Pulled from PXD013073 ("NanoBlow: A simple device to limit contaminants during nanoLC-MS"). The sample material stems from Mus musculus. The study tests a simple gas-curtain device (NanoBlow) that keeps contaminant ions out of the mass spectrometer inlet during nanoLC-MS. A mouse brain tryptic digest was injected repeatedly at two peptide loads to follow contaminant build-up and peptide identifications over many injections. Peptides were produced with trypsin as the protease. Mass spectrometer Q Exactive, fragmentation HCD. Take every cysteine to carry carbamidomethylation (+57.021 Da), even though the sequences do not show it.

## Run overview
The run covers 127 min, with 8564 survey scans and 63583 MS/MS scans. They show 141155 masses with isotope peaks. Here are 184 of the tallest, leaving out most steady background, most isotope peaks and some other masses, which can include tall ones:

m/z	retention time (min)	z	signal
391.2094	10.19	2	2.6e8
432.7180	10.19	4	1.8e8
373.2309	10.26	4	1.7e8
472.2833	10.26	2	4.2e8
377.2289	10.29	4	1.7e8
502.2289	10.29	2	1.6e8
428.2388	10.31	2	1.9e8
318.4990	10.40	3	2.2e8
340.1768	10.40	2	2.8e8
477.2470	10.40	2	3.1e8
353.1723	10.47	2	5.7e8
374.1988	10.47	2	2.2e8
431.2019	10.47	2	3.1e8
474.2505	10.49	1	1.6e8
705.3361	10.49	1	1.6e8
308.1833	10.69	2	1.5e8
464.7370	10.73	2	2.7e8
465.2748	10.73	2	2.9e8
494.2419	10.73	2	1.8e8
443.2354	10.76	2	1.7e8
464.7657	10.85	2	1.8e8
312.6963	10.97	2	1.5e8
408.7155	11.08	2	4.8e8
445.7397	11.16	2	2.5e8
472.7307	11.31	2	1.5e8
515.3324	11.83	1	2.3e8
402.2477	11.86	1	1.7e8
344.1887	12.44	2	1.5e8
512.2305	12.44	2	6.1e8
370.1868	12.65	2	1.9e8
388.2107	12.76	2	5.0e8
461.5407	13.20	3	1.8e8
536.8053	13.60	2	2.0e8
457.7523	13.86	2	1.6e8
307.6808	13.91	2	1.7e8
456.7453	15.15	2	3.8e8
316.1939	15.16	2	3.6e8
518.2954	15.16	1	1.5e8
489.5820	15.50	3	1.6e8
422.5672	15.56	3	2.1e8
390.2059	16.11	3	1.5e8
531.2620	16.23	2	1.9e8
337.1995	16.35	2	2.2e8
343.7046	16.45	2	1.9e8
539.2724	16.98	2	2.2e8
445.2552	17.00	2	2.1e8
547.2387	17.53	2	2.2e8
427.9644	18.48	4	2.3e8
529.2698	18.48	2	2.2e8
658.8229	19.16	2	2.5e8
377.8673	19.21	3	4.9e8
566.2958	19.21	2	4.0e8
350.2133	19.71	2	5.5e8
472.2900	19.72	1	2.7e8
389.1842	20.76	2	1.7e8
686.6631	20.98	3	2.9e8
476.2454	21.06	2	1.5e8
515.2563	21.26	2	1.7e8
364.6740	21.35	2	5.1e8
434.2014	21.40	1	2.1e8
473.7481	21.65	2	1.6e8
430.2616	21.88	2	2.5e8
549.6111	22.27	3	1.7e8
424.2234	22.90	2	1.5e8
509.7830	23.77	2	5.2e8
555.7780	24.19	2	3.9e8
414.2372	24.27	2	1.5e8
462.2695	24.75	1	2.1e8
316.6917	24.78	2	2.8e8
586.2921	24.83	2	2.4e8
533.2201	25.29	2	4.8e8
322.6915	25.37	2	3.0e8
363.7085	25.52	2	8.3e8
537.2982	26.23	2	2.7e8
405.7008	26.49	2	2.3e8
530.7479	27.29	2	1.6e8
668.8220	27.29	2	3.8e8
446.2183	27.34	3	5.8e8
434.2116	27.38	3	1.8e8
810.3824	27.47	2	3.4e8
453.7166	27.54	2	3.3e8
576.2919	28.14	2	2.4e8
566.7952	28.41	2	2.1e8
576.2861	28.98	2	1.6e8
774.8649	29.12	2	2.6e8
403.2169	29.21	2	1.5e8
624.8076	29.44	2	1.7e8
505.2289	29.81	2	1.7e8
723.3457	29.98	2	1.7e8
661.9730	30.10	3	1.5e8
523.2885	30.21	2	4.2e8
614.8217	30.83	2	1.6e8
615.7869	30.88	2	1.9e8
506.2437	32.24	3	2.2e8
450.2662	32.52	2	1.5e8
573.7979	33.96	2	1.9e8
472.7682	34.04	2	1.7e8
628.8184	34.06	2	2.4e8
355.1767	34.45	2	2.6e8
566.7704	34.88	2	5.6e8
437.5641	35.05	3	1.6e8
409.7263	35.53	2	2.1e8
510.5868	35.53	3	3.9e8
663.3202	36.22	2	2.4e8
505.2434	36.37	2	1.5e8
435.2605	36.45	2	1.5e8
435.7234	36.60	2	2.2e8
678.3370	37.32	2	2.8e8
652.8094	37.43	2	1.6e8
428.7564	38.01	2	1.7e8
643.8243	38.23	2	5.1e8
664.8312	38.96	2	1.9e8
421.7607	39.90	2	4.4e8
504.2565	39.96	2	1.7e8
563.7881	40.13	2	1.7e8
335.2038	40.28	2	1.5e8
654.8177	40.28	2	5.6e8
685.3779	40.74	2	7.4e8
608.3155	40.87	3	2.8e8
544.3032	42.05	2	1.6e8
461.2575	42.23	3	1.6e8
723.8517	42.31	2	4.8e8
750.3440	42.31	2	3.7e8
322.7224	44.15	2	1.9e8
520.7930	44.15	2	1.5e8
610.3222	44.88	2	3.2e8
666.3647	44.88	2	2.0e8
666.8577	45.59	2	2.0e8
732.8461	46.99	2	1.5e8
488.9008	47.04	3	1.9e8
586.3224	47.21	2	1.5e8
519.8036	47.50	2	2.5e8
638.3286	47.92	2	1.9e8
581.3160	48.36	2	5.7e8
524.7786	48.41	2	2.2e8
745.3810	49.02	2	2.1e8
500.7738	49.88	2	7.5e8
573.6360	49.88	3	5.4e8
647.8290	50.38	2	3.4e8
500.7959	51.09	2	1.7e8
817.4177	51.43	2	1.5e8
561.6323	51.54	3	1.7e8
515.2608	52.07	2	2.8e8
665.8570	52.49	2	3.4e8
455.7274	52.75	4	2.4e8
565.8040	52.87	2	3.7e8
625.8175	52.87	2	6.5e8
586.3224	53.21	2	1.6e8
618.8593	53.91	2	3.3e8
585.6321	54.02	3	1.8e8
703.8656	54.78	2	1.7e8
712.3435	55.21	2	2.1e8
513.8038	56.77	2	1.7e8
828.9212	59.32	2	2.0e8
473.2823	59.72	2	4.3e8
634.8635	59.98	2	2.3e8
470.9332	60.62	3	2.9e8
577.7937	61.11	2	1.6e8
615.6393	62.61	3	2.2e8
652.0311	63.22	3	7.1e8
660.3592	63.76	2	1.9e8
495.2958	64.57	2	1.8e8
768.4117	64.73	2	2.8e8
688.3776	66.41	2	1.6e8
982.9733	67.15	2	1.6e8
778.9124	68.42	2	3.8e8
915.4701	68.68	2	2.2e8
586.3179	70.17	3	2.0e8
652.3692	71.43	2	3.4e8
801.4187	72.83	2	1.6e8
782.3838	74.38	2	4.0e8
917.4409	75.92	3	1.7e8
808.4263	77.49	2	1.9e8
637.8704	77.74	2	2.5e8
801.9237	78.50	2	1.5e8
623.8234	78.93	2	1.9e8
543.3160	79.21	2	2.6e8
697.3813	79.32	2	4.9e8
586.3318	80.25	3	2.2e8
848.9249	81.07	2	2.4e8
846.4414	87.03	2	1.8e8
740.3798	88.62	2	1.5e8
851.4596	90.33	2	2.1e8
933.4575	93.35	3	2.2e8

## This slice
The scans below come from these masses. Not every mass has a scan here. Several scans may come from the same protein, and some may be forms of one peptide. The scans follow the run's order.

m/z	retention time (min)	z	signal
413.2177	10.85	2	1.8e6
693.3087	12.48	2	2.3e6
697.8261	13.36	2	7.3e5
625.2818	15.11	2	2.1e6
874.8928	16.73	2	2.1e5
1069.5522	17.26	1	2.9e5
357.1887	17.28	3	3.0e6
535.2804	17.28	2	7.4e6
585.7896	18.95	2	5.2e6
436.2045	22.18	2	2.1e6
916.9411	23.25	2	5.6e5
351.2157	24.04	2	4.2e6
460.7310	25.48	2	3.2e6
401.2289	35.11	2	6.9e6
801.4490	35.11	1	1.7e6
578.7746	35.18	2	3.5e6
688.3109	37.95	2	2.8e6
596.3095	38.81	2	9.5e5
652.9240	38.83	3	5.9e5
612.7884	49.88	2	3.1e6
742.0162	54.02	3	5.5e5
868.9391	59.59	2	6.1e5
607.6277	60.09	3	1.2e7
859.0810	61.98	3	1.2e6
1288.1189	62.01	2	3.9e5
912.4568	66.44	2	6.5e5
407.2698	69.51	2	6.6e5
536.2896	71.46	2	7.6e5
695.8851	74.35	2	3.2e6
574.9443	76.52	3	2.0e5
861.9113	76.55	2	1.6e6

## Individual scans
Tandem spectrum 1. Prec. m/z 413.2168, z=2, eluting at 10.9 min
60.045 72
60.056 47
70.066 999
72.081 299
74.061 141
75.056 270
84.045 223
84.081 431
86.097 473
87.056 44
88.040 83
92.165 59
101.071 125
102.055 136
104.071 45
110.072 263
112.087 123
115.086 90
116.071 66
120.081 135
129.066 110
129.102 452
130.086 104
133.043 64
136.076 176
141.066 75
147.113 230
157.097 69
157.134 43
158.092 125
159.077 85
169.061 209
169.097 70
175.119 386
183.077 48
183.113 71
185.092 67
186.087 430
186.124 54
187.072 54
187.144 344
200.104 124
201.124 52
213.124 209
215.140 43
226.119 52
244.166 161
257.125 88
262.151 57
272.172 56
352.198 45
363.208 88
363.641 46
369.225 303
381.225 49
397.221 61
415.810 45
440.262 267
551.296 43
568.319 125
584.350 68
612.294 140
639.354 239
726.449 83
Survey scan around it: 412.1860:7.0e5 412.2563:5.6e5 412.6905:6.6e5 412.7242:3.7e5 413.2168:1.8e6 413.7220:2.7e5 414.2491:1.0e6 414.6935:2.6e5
Proposed peptide: ADAQPPAR - 0.65; another sequence or form - 0.35
Ion assignments: P immonium = 70.07; Q-NH3 immonium = 84.05; D immonium = 88.04; Q immonium = 101.07; R-NH3 immonium = 112.09; y1-NH3 = 158.09; a2 = 159.08; b2-H2O = 169.06; y1 = 175.12; b2 = 187.07; y4 = 440.26; y5-NH3 = 551.30; y5 = 568.32; y6 = 639.35

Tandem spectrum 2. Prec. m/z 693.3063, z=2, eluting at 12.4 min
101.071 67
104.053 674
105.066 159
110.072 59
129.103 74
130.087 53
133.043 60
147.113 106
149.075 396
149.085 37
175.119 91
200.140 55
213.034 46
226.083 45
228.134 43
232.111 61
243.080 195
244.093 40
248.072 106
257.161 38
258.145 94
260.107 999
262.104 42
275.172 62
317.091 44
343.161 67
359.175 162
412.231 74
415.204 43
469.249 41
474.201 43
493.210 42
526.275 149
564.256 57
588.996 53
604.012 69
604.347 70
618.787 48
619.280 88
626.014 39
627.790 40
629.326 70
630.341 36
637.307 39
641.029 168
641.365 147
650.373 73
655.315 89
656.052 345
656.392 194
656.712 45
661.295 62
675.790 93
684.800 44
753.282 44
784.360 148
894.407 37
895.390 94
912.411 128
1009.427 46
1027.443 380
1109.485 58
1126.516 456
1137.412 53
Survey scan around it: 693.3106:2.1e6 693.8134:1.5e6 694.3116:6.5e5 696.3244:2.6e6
Proposed peptide: MQVDQEEGGHQK - 0.90
Ion assignments: Q immonium = 101.07; M immonium = 104.05; H immonium = 110.07; y1-H2O = 129.10; y1-NH3 = 130.09; y1 = 147.11; internal QV-CO = 200.14; internal QV = 228.13; a2 = 232.11; b2-NH3 = 243.08; internal DQ = 244.09; y2-H2O = 257.16; y2-NH3 = 258.15; b2 = 260.11; y2 = 275.17; internal QVD = 343.16; b3 = 359.18; y3 = 412.23; y4 = 469.25; b4 = 474.20; y5 = 526.28; y11-H2O++ = 618.79; y11-NH3++ = 619.28; y11++ = 627.79; y6-H2O = 637.31; y6 = 655.32; parent-NH3++ = 684.80; y7 = 784.36; y8-H2O = 894.41; y8-NH3 = 895.39; y8 = 912.41; y9-H2O = 1009.43; y9 = 1027.44; y10-NH3 = 1109.49; y10 = 1126.52

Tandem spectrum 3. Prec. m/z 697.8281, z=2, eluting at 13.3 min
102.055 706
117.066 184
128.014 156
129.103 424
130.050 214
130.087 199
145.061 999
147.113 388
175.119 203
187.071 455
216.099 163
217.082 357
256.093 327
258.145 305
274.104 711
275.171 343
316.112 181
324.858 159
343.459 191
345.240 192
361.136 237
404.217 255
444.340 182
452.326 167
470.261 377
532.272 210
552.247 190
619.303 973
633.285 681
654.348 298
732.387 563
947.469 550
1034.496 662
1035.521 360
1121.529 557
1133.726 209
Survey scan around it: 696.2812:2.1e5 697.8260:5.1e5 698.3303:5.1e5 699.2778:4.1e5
Proposed peptide: SGESSSQLSQEQK - 0.99
Ion assignments: E immonium = 102.06; a2 = 117.07; y1-H2O = 129.10; y1-NH3 = 130.09; b2 = 145.06; y1 = 147.11; internal GE = 187.07; internal SQ = 216.10; internal ES = 217.08; b3-H2O = 256.09; y2-NH3 = 258.15; b3 = 274.10; y2 = 275.17; b4 = 361.14; y3 = 404.22; y4 = 532.27; y5 = 619.30; y6 = 732.39; y8 = 947.47; y9 = 1034.50; y10 = 1121.53

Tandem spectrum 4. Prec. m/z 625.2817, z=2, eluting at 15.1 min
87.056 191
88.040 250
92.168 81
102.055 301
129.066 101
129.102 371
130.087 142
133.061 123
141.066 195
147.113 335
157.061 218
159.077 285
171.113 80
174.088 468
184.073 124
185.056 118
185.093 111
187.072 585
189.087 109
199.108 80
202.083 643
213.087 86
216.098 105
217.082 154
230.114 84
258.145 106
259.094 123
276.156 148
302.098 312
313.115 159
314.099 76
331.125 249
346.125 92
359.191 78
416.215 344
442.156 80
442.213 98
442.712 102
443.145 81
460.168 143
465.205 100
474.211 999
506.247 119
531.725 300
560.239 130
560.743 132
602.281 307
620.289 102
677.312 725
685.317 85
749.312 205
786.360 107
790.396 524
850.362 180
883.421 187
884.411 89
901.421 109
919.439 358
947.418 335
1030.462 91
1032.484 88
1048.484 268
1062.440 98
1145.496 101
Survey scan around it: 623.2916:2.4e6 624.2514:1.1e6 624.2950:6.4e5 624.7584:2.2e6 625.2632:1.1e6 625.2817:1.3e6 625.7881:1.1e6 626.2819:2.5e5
Proposed peptide: NSEELGNTEEK - 0.99
Ion assignments: a1 = 87.06; E immonium = 102.06; y1-H2O = 129.10; y1-NH3 = 130.09; y1 = 147.11; internal LG = 171.11; a2 = 174.09; b2-H2O = 184.07; b2-NH3 = 185.06; internal SE-CO = 189.09; b2 = 202.08; internal NT = 216.10; internal SE = 217.08; y2-H2O = 258.15; internal EE = 259.09; y2 = 276.16; b3-H2O = 313.12; b3-NH3 = 314.10; b3 = 331.13; internal SEE = 346.13; b4-H2O = 442.16; b4-NH3 = 443.15; b4 = 460.17; y4 = 506.25; y5-H2O = 602.28; y5 = 620.29; y6 = 677.31; y7 = 790.40; y8-H2O = 901.42; y8 = 919.44; y9-H2O = 1030.46; y9 = 1048.48
Likely also present: ADDPTM[Oxidation]GEGPDK [z=2] - b2 = 187.07; b3 = 302.10; y3 = 359.19; y4 = 416.22; y7 = 749.31; y8 = 850.36; y9 = 947.42; y10 = 1062.44

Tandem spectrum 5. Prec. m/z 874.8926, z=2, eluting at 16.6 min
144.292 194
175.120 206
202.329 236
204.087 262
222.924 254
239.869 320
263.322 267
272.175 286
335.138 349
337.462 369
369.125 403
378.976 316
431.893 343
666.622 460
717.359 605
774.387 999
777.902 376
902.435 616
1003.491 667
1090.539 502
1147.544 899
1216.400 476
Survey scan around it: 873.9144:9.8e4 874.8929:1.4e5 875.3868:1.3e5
Proposed peptide: EPCGGTGSTGAGGGTNGGVR - 0.90
Ion assignments: y1 = 175.12; b3-H2O = 369.13; y8 = 717.36; y9 = 774.39; y11 = 902.44; y12 = 1003.49; y13 = 1090.54; y14 = 1147.54

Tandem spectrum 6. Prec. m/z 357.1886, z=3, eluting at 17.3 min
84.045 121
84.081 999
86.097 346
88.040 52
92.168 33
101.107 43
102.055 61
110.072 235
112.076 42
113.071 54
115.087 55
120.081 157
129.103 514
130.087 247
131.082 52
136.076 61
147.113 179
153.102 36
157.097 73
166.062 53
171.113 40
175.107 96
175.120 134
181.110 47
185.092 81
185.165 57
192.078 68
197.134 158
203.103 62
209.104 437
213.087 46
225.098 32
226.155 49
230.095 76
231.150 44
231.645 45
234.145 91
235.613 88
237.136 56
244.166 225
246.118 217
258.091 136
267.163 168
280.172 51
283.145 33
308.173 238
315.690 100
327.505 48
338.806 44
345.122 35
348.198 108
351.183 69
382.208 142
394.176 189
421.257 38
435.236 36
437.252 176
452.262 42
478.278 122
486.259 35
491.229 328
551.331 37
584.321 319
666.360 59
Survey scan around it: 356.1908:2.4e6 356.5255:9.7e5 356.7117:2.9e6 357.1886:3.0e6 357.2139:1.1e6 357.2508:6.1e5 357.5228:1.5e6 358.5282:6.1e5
Proposed peptide: AHVIGTPCSK - 0.99
Ion assignments: K-NH3 immonium = 84.08; L/I immonium = 86.10; K immonium = 101.11; H immonium = 110.07; y1-H2O = 129.10; y1-NH3 = 130.09; y1 = 147.11; a2 = 181.11; b2 = 209.10; y2 = 234.15; y4++ = 246.12; b3 = 308.17; internal PCS = 345.12; parent-H2O+++ = 351.18; y3 = 394.18; b4 = 421.26; b5 = 478.28; y4 = 491.23

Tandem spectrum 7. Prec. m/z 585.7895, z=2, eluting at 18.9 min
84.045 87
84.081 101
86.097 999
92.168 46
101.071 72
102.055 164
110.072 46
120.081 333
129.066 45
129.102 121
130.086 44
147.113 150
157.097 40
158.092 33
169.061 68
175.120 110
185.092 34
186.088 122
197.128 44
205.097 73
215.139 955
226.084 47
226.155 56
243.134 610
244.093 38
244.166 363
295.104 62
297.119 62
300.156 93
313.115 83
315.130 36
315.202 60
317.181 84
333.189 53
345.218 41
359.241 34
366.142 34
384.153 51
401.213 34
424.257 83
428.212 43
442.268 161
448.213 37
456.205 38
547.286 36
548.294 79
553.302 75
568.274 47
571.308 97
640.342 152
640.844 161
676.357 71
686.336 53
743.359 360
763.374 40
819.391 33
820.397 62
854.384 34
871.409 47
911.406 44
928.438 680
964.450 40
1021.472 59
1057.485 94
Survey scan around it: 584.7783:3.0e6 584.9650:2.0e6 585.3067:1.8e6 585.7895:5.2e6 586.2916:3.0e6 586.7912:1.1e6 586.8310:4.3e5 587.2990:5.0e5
Proposed peptide: LEGQGDEPTPK - 0.99
Ion assignments: E-H2O immonium = 84.05; K-NH3 immonium = 84.08; L/I immonium = 86.10; Q immonium = 101.07; E immonium = 102.06; y1-H2O = 129.10; y1-NH3 = 130.09; y1 = 147.11; internal GQ-CO = 158.09; internal GQ = 186.09; a2 = 215.14; y2-H2O = 226.16; b2 = 243.13; y2 = 244.17; internal EGQ-H2O = 297.12; b3 = 300.16; internal EGQ = 315.13; y3 = 345.22; y4-H2O = 424.26; b4 = 428.21; y4 = 442.27; y9-NH3++ = 456.21; y5-H2O = 553.30; y5 = 571.31; y6 = 686.34; y7 = 743.36; y8-NH3 = 854.38; y8 = 871.41; y9-NH3 = 911.41; y9 = 928.44; y10 = 1057.49

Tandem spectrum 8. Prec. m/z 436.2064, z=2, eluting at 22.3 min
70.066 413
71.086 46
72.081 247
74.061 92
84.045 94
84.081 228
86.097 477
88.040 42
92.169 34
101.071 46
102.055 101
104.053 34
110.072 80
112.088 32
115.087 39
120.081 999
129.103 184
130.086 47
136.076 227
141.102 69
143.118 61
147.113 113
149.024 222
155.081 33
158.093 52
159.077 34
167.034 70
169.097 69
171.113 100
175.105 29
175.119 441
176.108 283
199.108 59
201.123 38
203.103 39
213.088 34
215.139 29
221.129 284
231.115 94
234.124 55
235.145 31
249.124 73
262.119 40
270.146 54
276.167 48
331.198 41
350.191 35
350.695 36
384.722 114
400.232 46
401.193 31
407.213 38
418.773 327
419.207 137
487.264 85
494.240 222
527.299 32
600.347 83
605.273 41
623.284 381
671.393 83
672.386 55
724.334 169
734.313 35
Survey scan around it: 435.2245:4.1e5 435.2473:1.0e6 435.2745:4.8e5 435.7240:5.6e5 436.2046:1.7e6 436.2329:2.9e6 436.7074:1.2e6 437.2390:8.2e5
Proposed peptide: FTESMTR - 0.99
Ion assignments: T immonium = 74.06; E-H2O immonium = 84.05; E immonium = 102.06; M immonium = 104.05; R-NH3 immonium = 112.09; F immonium = 120.08; y1-NH3 = 158.09; y1 = 175.12; a2 = 221.13; b2-H2O = 231.12; b2 = 249.12; y2 = 276.17; y3 = 407.21; y4 = 494.24; y5-H2O = 605.27; y5 = 623.28; y6 = 724.33

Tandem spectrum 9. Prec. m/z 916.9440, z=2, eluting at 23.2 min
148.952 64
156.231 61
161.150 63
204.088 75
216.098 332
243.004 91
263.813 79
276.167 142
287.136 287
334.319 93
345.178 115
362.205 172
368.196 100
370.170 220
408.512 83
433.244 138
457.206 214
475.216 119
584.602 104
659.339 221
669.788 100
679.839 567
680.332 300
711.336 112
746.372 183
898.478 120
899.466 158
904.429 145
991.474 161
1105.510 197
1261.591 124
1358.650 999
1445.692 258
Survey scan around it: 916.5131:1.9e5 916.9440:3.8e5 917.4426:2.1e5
Proposed peptide: TNATSPGVNSSASPQATDK - 0.99
Ion assignments: b2 = 216.10; b3 = 287.14; y3-H2O = 345.18; internal PGVN = 368.20; b4-H2O = 370.17; b5-H2O = 457.21; b5 = 475.22; y6 = 659.34; y14++ = 679.84; b8-NH3 = 711.34; y7 = 746.37; y9 = 904.43; y10 = 991.47; y11 = 1105.51; y13 = 1261.59; y14 = 1358.65; y15 = 1445.69

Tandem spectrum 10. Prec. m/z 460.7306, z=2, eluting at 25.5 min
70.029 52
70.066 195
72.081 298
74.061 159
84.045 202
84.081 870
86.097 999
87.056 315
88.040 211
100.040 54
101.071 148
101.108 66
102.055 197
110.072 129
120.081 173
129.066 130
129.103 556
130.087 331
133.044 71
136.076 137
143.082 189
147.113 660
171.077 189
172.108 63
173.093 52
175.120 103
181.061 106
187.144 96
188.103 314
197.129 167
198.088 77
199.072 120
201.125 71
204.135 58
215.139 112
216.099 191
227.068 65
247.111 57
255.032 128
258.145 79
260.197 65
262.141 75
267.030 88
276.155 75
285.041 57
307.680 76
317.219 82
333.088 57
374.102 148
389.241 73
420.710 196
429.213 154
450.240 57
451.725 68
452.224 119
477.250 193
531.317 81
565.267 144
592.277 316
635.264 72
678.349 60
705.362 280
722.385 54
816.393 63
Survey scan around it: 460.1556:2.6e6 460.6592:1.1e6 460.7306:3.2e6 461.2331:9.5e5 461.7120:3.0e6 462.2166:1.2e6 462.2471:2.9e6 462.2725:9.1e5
Proposed peptide: NTLDCGLK - 0.99
Ion assignments: T immonium = 74.06; K-NH3 immonium = 84.08; L/I immonium = 86.10; a1 = 87.06; D immonium = 88.04; K immonium = 101.11; y1-H2O = 129.10; y1-NH3 = 130.09; C(cam) immonium = 133.04; y1 = 147.11; a2 = 188.10; b2-H2O = 198.09; b2-NH3 = 199.07; b2 = 216.10; y2 = 260.20; y3 = 317.22; internal DCG = 333.09; parent-H2O++ = 451.73; y4 = 477.25; y5 = 592.28; y6 = 705.36

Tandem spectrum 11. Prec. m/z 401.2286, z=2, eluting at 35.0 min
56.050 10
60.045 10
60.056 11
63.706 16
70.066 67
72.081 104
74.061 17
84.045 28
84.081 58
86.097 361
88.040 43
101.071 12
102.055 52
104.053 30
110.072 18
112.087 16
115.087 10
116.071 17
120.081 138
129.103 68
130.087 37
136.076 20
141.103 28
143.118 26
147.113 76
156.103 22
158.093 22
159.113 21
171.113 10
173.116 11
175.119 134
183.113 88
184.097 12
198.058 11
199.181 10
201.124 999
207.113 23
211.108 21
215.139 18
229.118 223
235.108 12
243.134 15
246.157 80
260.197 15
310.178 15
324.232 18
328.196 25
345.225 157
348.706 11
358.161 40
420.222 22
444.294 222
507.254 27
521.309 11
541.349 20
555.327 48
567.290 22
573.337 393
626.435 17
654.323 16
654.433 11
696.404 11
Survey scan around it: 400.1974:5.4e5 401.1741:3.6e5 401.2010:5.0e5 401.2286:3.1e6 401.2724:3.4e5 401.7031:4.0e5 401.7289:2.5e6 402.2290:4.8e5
Proposed peptide: DLEVVAR - 0.99
Ion assignments: V immonium = 72.08; E-H2O immonium = 84.05; L/I immonium = 86.10; a1 = 88.04; E immonium = 102.06; R-NH3 immonium = 112.09; internal VA-CO = 143.12; y1-NH3 = 158.09; internal VA = 171.11; y1 = 175.12; a2 = 201.12; b2-H2O = 211.11; internal LE-CO = 215.14; b2 = 229.12; internal LE = 243.13; y2 = 246.16; y3-NH3 = 328.20; y3 = 345.23; b3 = 358.16; y4 = 444.29; y5-H2O = 555.33; y5 = 573.34

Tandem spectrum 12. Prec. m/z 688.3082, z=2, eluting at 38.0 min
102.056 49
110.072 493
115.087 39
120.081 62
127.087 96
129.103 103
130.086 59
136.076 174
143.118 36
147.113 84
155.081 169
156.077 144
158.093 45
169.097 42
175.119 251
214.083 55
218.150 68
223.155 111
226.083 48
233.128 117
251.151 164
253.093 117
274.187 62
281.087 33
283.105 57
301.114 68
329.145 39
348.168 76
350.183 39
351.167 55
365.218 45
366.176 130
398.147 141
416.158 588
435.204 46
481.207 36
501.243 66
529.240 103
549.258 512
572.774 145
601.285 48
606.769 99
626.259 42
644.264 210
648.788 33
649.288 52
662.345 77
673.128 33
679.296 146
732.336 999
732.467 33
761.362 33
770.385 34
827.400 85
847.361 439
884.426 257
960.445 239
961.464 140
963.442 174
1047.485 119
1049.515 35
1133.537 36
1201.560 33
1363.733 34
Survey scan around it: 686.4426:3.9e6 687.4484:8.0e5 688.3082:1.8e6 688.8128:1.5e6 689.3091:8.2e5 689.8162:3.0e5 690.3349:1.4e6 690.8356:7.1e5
Proposed peptide: YDHLDPAEMER - 0.99
Ion assignments: E immonium = 102.06; H immonium = 110.07; Y immonium = 136.08; y1-NH3 = 158.09; internal PA = 169.10; y1 = 175.12; internal HL-CO = 223.16; internal HL = 251.15; internal DH = 253.09; internal DHL = 366.18; b3-H2O = 398.15; b3 = 416.16; y3 = 435.20; internal DHLD = 481.21; a4 = 501.24; b4 = 529.24; y9++ = 549.26; y10++ = 606.77; b5-H2O = 626.26; b5 = 644.26; parent-H2O++ = 679.30; y6 = 732.34; y7 = 847.36; y8 = 960.45

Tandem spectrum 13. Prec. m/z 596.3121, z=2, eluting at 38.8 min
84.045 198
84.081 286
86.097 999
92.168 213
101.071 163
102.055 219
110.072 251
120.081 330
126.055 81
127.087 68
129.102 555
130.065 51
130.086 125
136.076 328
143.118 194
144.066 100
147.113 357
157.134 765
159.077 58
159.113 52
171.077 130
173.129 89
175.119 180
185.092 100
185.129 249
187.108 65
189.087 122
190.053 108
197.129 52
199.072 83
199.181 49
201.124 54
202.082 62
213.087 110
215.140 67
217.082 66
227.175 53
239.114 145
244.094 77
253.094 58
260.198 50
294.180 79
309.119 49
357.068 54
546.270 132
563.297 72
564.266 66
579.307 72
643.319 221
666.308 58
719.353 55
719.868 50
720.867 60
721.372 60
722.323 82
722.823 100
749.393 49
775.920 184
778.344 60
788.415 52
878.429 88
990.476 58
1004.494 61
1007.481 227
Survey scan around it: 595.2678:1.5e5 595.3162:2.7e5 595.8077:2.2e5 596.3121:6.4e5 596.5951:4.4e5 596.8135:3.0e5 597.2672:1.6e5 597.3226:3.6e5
Proposed peptide: AIEENNNFIK - 0.99
Ion assignments: E-H2O immonium = 84.05; K-NH3 immonium = 84.08; L/I immonium = 86.10; E immonium = 102.06; F immonium = 120.08; y1-H2O = 129.10; y1-NH3 = 130.09; y1 = 147.11; a2 = 157.13; b2 = 185.13; y2 = 260.20; y6 = 749.39; y7 = 878.43; y8 = 1007.48

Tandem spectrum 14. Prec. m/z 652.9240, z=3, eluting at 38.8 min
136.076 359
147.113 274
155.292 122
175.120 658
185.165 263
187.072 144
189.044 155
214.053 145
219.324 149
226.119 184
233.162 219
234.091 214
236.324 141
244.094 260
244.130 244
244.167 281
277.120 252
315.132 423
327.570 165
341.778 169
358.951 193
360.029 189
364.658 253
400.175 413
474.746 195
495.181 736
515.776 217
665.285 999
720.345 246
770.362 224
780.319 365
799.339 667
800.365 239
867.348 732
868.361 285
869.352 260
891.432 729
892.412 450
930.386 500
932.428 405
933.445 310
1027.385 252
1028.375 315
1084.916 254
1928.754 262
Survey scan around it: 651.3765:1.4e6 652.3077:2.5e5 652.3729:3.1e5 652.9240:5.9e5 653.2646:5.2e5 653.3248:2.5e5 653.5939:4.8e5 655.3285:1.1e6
Proposed peptide: CTLTHDAMCSDGLCCR - 0.99
Ion assignments: y1 = 175.12; a2 = 234.09; b6++ = 364.66; b7++ = 400.18; y3 = 495.18; y5 = 665.29; y6 = 780.32; b7 = 799.34; y7 = 867.35; b8 = 930.39; y8 = 1027.39

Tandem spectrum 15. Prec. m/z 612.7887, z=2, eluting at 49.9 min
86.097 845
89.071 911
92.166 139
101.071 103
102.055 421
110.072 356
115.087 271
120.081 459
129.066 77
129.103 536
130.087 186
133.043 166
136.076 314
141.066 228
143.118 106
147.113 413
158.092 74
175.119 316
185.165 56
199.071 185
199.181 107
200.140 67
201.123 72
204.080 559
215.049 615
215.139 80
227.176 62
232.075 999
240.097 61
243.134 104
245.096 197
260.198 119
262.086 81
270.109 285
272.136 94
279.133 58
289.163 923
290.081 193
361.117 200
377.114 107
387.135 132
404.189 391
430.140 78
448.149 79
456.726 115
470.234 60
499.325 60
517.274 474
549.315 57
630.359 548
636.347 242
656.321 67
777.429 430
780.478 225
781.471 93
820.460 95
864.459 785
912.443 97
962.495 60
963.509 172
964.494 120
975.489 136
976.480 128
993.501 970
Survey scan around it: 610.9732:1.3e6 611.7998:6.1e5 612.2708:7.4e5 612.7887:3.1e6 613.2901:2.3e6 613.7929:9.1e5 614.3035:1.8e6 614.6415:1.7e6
Proposed peptide: ACESFLLDNR - 0.99
Ion assignments: L/I immonium = 86.10; E immonium = 102.06; F immonium = 120.08; C(cam) immonium = 133.04; y1-NH3 = 158.09; y1 = 175.12; internal LL-CO = 199.18; a2 = 204.08; internal LL = 227.18; b2 = 232.08; internal CE-CO = 262.09; y2-NH3 = 272.14; y2 = 289.16; internal CE = 290.08; b3 = 361.12; internal CES = 377.11; y3 = 404.19; b4-H2O = 430.14; b4 = 448.15; y4 = 517.27; y5 = 630.36; y6 = 777.43; y7 = 864.46; y8-H2O = 975.49; y8-NH3 = 976.48; y8 = 993.50

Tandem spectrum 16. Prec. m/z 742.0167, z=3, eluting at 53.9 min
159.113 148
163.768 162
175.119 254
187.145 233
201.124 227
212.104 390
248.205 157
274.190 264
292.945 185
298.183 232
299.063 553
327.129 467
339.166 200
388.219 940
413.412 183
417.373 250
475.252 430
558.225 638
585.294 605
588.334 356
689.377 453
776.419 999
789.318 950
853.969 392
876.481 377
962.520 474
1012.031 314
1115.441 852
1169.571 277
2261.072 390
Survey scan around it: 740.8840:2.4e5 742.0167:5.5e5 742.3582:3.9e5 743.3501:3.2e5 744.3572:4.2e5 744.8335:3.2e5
Proposed peptide: IRDCEDPNDFSVSTLSPSGK - 0.90
Ion assignments: internal LS = 201.12; internal PN = 212.10; internal DPN = 327.13; y4 = 388.22; y5 = 475.25; b9++ = 558.23; y6 = 588.33; y7 = 689.38; y8 = 776.42; b6 = 789.32; y10 = 962.52; b9 = 1115.44

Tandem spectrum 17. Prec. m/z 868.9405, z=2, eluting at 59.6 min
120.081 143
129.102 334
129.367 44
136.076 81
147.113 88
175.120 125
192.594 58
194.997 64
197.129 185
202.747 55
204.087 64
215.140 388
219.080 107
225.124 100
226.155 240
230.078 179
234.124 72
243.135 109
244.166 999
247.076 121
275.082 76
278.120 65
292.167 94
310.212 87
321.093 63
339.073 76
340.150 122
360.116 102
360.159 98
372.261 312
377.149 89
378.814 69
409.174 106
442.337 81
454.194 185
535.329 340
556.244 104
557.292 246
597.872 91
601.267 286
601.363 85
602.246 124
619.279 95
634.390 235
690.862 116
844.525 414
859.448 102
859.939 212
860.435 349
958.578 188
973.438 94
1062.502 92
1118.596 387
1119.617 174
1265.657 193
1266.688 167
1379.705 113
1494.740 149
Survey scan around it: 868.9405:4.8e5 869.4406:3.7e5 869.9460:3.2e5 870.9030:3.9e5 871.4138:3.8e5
Proposed peptide: ELDNFCNPIVYKPK - 0.99
Ion assignments: F immonium = 120.08; y1-H2O = 129.10; Y immonium = 136.08; y1 = 147.11; a2 = 215.14; b2-H2O = 225.12; y2-H2O = 226.16; internal DN = 230.08; b2 = 243.14; y2 = 244.17; internal CN = 275.08; internal YK = 292.17; internal PIV = 310.21; b3-H2O = 340.15; y3 = 372.26; internal DNF = 377.15; b4-H2O = 454.19; y4 = 535.33; b5-H2O = 601.27; b5-NH3 = 602.25; b5 = 619.28; y5 = 634.39; y7 = 844.53; parent-H2O++ = 859.94; parent-NH3++ = 860.44; y8 = 958.58; y9 = 1118.60; y10 = 1265.66; y11 = 1379.71; y12 = 1494.74

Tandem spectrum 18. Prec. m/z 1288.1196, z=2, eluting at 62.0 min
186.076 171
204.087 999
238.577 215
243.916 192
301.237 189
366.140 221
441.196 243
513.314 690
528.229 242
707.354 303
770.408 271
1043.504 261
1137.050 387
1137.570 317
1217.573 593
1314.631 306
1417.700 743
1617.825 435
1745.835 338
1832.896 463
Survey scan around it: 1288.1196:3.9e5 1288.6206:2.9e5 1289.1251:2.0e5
Proposed peptide: TNSPDLDSQSLSLSSGTDQEPLQR - 0.90
Ion assignments: internal PDLD = 441.20; y4 = 513.31; internal PDLDS = 528.23; y6 = 770.41; y9 = 1043.50; y21++ = 1137.05; y11 = 1217.57; y13 = 1417.70; y15 = 1617.83; y16 = 1745.84; y17 = 1832.90

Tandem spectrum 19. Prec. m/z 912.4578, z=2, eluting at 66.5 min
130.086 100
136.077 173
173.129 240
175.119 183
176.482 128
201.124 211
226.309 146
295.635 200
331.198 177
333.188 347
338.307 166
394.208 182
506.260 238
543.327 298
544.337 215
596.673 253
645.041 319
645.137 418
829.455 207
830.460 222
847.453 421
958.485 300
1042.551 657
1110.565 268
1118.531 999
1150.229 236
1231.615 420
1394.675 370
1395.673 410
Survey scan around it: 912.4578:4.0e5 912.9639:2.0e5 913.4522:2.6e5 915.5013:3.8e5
Proposed peptide: SLAGTYICEATNPIGTR - 0.99
Ion assignments: Y immonium = 136.08; a2 = 173.13; y1 = 175.12; b2 = 201.12; y3 = 333.19; y5 = 543.33; y8 = 829.46; y8 isotope = 830.46; y10 = 1118.53; y11 = 1231.62; y12 = 1394.68; y12 isotope = 1395.67

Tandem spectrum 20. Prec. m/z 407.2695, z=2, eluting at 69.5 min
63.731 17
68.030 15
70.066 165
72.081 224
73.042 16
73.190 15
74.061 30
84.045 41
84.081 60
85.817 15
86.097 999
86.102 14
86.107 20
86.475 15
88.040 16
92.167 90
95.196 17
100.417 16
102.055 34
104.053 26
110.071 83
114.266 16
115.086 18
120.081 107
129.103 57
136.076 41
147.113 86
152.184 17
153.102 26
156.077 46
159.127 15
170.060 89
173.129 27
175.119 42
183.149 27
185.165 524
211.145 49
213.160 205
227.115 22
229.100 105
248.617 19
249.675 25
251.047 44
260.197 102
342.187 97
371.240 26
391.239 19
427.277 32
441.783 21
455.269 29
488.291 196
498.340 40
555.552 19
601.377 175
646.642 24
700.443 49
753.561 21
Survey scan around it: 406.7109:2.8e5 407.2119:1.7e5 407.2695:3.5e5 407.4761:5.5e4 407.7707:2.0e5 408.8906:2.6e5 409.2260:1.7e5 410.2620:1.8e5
Proposed peptide: LVLPMIK - 0.95
Ion assignments: P immonium = 70.07; V immonium = 72.08; K-NH3 immonium = 84.08; L/I immonium = 86.10; M immonium = 104.05; y1-H2O = 129.10; y1 = 147.11; internal LP-CO = 183.15; a2 = 185.17; internal LP = 211.15; b2 = 213.16; internal PM = 229.10; y2 = 260.20; internal LPM = 342.19; y3 = 391.24; internal LPMI = 455.27; y4 = 488.29; y5 = 601.38; y6 = 700.44

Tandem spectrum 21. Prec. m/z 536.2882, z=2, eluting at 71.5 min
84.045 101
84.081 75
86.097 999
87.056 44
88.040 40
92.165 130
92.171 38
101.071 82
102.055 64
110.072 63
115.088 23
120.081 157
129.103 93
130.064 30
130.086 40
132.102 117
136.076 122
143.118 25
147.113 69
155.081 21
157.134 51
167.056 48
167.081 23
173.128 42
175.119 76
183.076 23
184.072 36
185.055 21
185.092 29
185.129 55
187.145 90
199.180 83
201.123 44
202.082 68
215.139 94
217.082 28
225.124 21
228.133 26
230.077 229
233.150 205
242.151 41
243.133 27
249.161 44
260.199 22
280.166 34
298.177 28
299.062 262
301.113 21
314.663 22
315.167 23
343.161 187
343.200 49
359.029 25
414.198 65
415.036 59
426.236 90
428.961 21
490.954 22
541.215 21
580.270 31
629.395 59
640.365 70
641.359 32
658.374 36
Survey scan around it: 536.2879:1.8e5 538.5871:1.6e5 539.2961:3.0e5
Proposed peptide: NDLAPSLQTL - 0.98
Ion assignments: Q-NH3 immonium = 84.05; L/I immonium = 86.10; a1 = 87.06; D immonium = 88.04; Q immonium = 101.07; y1 = 132.10; internal LA-CO = 157.13; internal PS-H2O = 167.08; internal SL-CO = 173.13; internal PS = 185.09; internal LA = 185.13; internal SL = 201.12; a2 = 202.08; y2-H2O = 215.14; b2 = 230.08; y2 = 233.15; internal LQ = 242.15; internal PSL-H2O = 280.17; internal PSL = 298.18; a3 = 315.17; b3 = 343.16; y3-H2O = 343.20; b4 = 414.20; internal PSLQ = 426.24; b6-H2O = 580.27; y6-H2O = 640.37; y6 = 658.37

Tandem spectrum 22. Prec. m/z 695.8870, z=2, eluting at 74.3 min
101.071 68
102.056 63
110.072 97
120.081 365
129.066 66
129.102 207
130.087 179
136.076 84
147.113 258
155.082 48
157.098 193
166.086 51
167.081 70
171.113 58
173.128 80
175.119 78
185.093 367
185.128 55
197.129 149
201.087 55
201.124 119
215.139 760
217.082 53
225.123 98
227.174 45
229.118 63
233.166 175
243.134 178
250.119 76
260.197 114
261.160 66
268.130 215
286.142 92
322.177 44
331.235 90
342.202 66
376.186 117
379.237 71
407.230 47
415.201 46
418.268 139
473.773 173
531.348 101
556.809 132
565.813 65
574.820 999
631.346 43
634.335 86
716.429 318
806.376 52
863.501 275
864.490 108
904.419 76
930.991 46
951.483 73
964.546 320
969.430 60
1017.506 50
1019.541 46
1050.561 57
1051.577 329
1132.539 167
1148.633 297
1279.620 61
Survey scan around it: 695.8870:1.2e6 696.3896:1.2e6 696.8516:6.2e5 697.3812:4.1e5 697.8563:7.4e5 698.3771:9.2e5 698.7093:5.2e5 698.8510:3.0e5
Proposed peptide: ELPSTFGQLSALK - 0.99
Ion assignments: Q immonium = 101.07; a1 = 102.06; F immonium = 120.08; y1-H2O = 129.10; y1-NH3 = 130.09; y1 = 147.11; internal PS-CO = 157.10; internal PS-H2O = 167.08; internal LS-CO = 173.13; internal PS = 185.09; internal AL = 185.13; internal LS = 201.12; a2 = 215.14; b2-H2O = 225.12; b2 = 243.13; y2 = 260.20; internal PST-H2O = 268.13; internal PST = 286.14; b3-H2O = 322.18; y3 = 331.24; y4 = 418.27; y9-H2O++ = 473.77; y5 = 531.35; y11-H2O++ = 565.81; y11++ = 574.82; y7 = 716.43; y8 = 863.50; y9 = 964.55; y10 = 1051.58; y11 = 1148.63

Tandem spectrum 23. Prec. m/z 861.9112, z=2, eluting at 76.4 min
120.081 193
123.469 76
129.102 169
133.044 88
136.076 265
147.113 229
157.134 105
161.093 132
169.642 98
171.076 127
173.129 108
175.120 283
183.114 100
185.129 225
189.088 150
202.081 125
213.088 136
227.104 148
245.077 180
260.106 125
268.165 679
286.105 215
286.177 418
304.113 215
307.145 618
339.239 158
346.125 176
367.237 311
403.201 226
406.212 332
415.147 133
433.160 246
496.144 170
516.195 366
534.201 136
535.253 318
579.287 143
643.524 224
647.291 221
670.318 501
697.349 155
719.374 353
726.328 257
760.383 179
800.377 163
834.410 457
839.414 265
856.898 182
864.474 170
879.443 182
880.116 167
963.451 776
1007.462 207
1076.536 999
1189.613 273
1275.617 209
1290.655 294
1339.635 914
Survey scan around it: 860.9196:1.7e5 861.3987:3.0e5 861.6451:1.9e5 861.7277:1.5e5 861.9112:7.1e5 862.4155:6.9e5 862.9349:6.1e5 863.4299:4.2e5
Proposed peptide: TSDETLLEDAIEVCK - 0.99
Ion assignments: y1-H2O = 129.10; C(cam) immonium = 133.04; y1 = 147.11; internal AI-CO = 157.13; a2 = 161.09; b2-H2O = 171.08; internal AI = 185.13; b2 = 189.09; internal DE = 245.08; internal VC = 260.11; b3-H2O = 286.11; b3 = 304.11; y2 = 307.15; internal DET = 346.13; y3 = 406.21; b4-H2O = 415.15; b4 = 433.16; b5-H2O = 516.20; b5 = 534.20; y4 = 535.25; b6 = 647.29; y6 = 719.37; b7 = 760.38; y7 = 834.41; y8 = 963.45; y9 = 1076.54; y10 = 1189.61; y11 = 1290.66

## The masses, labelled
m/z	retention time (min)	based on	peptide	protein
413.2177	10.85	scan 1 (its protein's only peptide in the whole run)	ADAQPPAR (uncertain)	Ubn2, if the peptide is right (rests on one peptide)
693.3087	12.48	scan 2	MQVDQEEGGHQK	Hspa4l
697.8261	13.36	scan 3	SGESSSQLSQEQK	Ppp1r21
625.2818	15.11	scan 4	NSEELGNTEEK	Pde1a
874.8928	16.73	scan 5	EPCGGTGSTGAGGGTNGGVR	Hapln4
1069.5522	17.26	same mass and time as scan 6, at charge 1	AHVIGTPCSK	Omg
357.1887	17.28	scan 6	AHVIGTPCSK	Omg
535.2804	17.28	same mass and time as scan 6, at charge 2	AHVIGTPCSK	Omg
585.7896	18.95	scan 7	LEGQGDEPTPK	Sugt1
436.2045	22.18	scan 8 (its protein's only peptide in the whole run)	FTESMTR	Slc7a10 (rests on one peptide)
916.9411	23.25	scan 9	TNATSPGVNSSASPQATDK	Srgap2
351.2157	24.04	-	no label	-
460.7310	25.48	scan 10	NTLDCGLK	Slc25a1
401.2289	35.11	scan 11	DLEVVAR	Slc1a2
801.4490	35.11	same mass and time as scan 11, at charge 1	DLEVVAR	Slc1a2
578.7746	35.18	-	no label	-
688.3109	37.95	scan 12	YDHLDPAEMER	Hspa4l
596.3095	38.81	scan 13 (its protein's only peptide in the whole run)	AIEENNNFIK	Stmn4 (rests on one peptide)
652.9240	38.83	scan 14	CTLTHDAMCSDGLCCR	Adam11
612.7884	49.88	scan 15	ACESFLLDNR	Acot11
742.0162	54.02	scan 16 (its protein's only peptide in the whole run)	IRDCEDPNDFSVSTLSPSGK	Plch2 (rests on one peptide)
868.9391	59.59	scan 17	ELDNFCNPIVYKPK	Hspa4l
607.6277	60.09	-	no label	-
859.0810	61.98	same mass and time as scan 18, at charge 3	TNSPDLDSQSLSLSSGTDQEPLQR	Ablim2
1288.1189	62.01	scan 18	TNSPDLDSQSLSLSSGTDQEPLQR	Ablim2
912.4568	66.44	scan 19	SLAGTYICEATNPIGTR	Nectin1
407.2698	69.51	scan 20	LVLPMIK	Ipo5
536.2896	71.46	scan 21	NDLAPSLQTL	Acot11
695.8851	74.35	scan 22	ELPSTFGQLSALK	Lrrc57
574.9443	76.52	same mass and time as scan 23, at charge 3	TSDETLLEDAIEVCK	Uchl3
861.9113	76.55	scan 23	TSDETLLEDAIEVCK	Uchl3

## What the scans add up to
- Scans 2, 12 and 17: 3 peptides of Heat shock 70 kDa protein 4L (Hspa4l, P48722). These scans cover residues 528-539, 726-736 and 777-790 of its 838 residues.
- Scans 15 and 21: 2 peptides of Acyl-coenzyme A thioesterase 11 (Acot11, Q8VHQ9). These scans cover residues 575-594 of its 594 residues.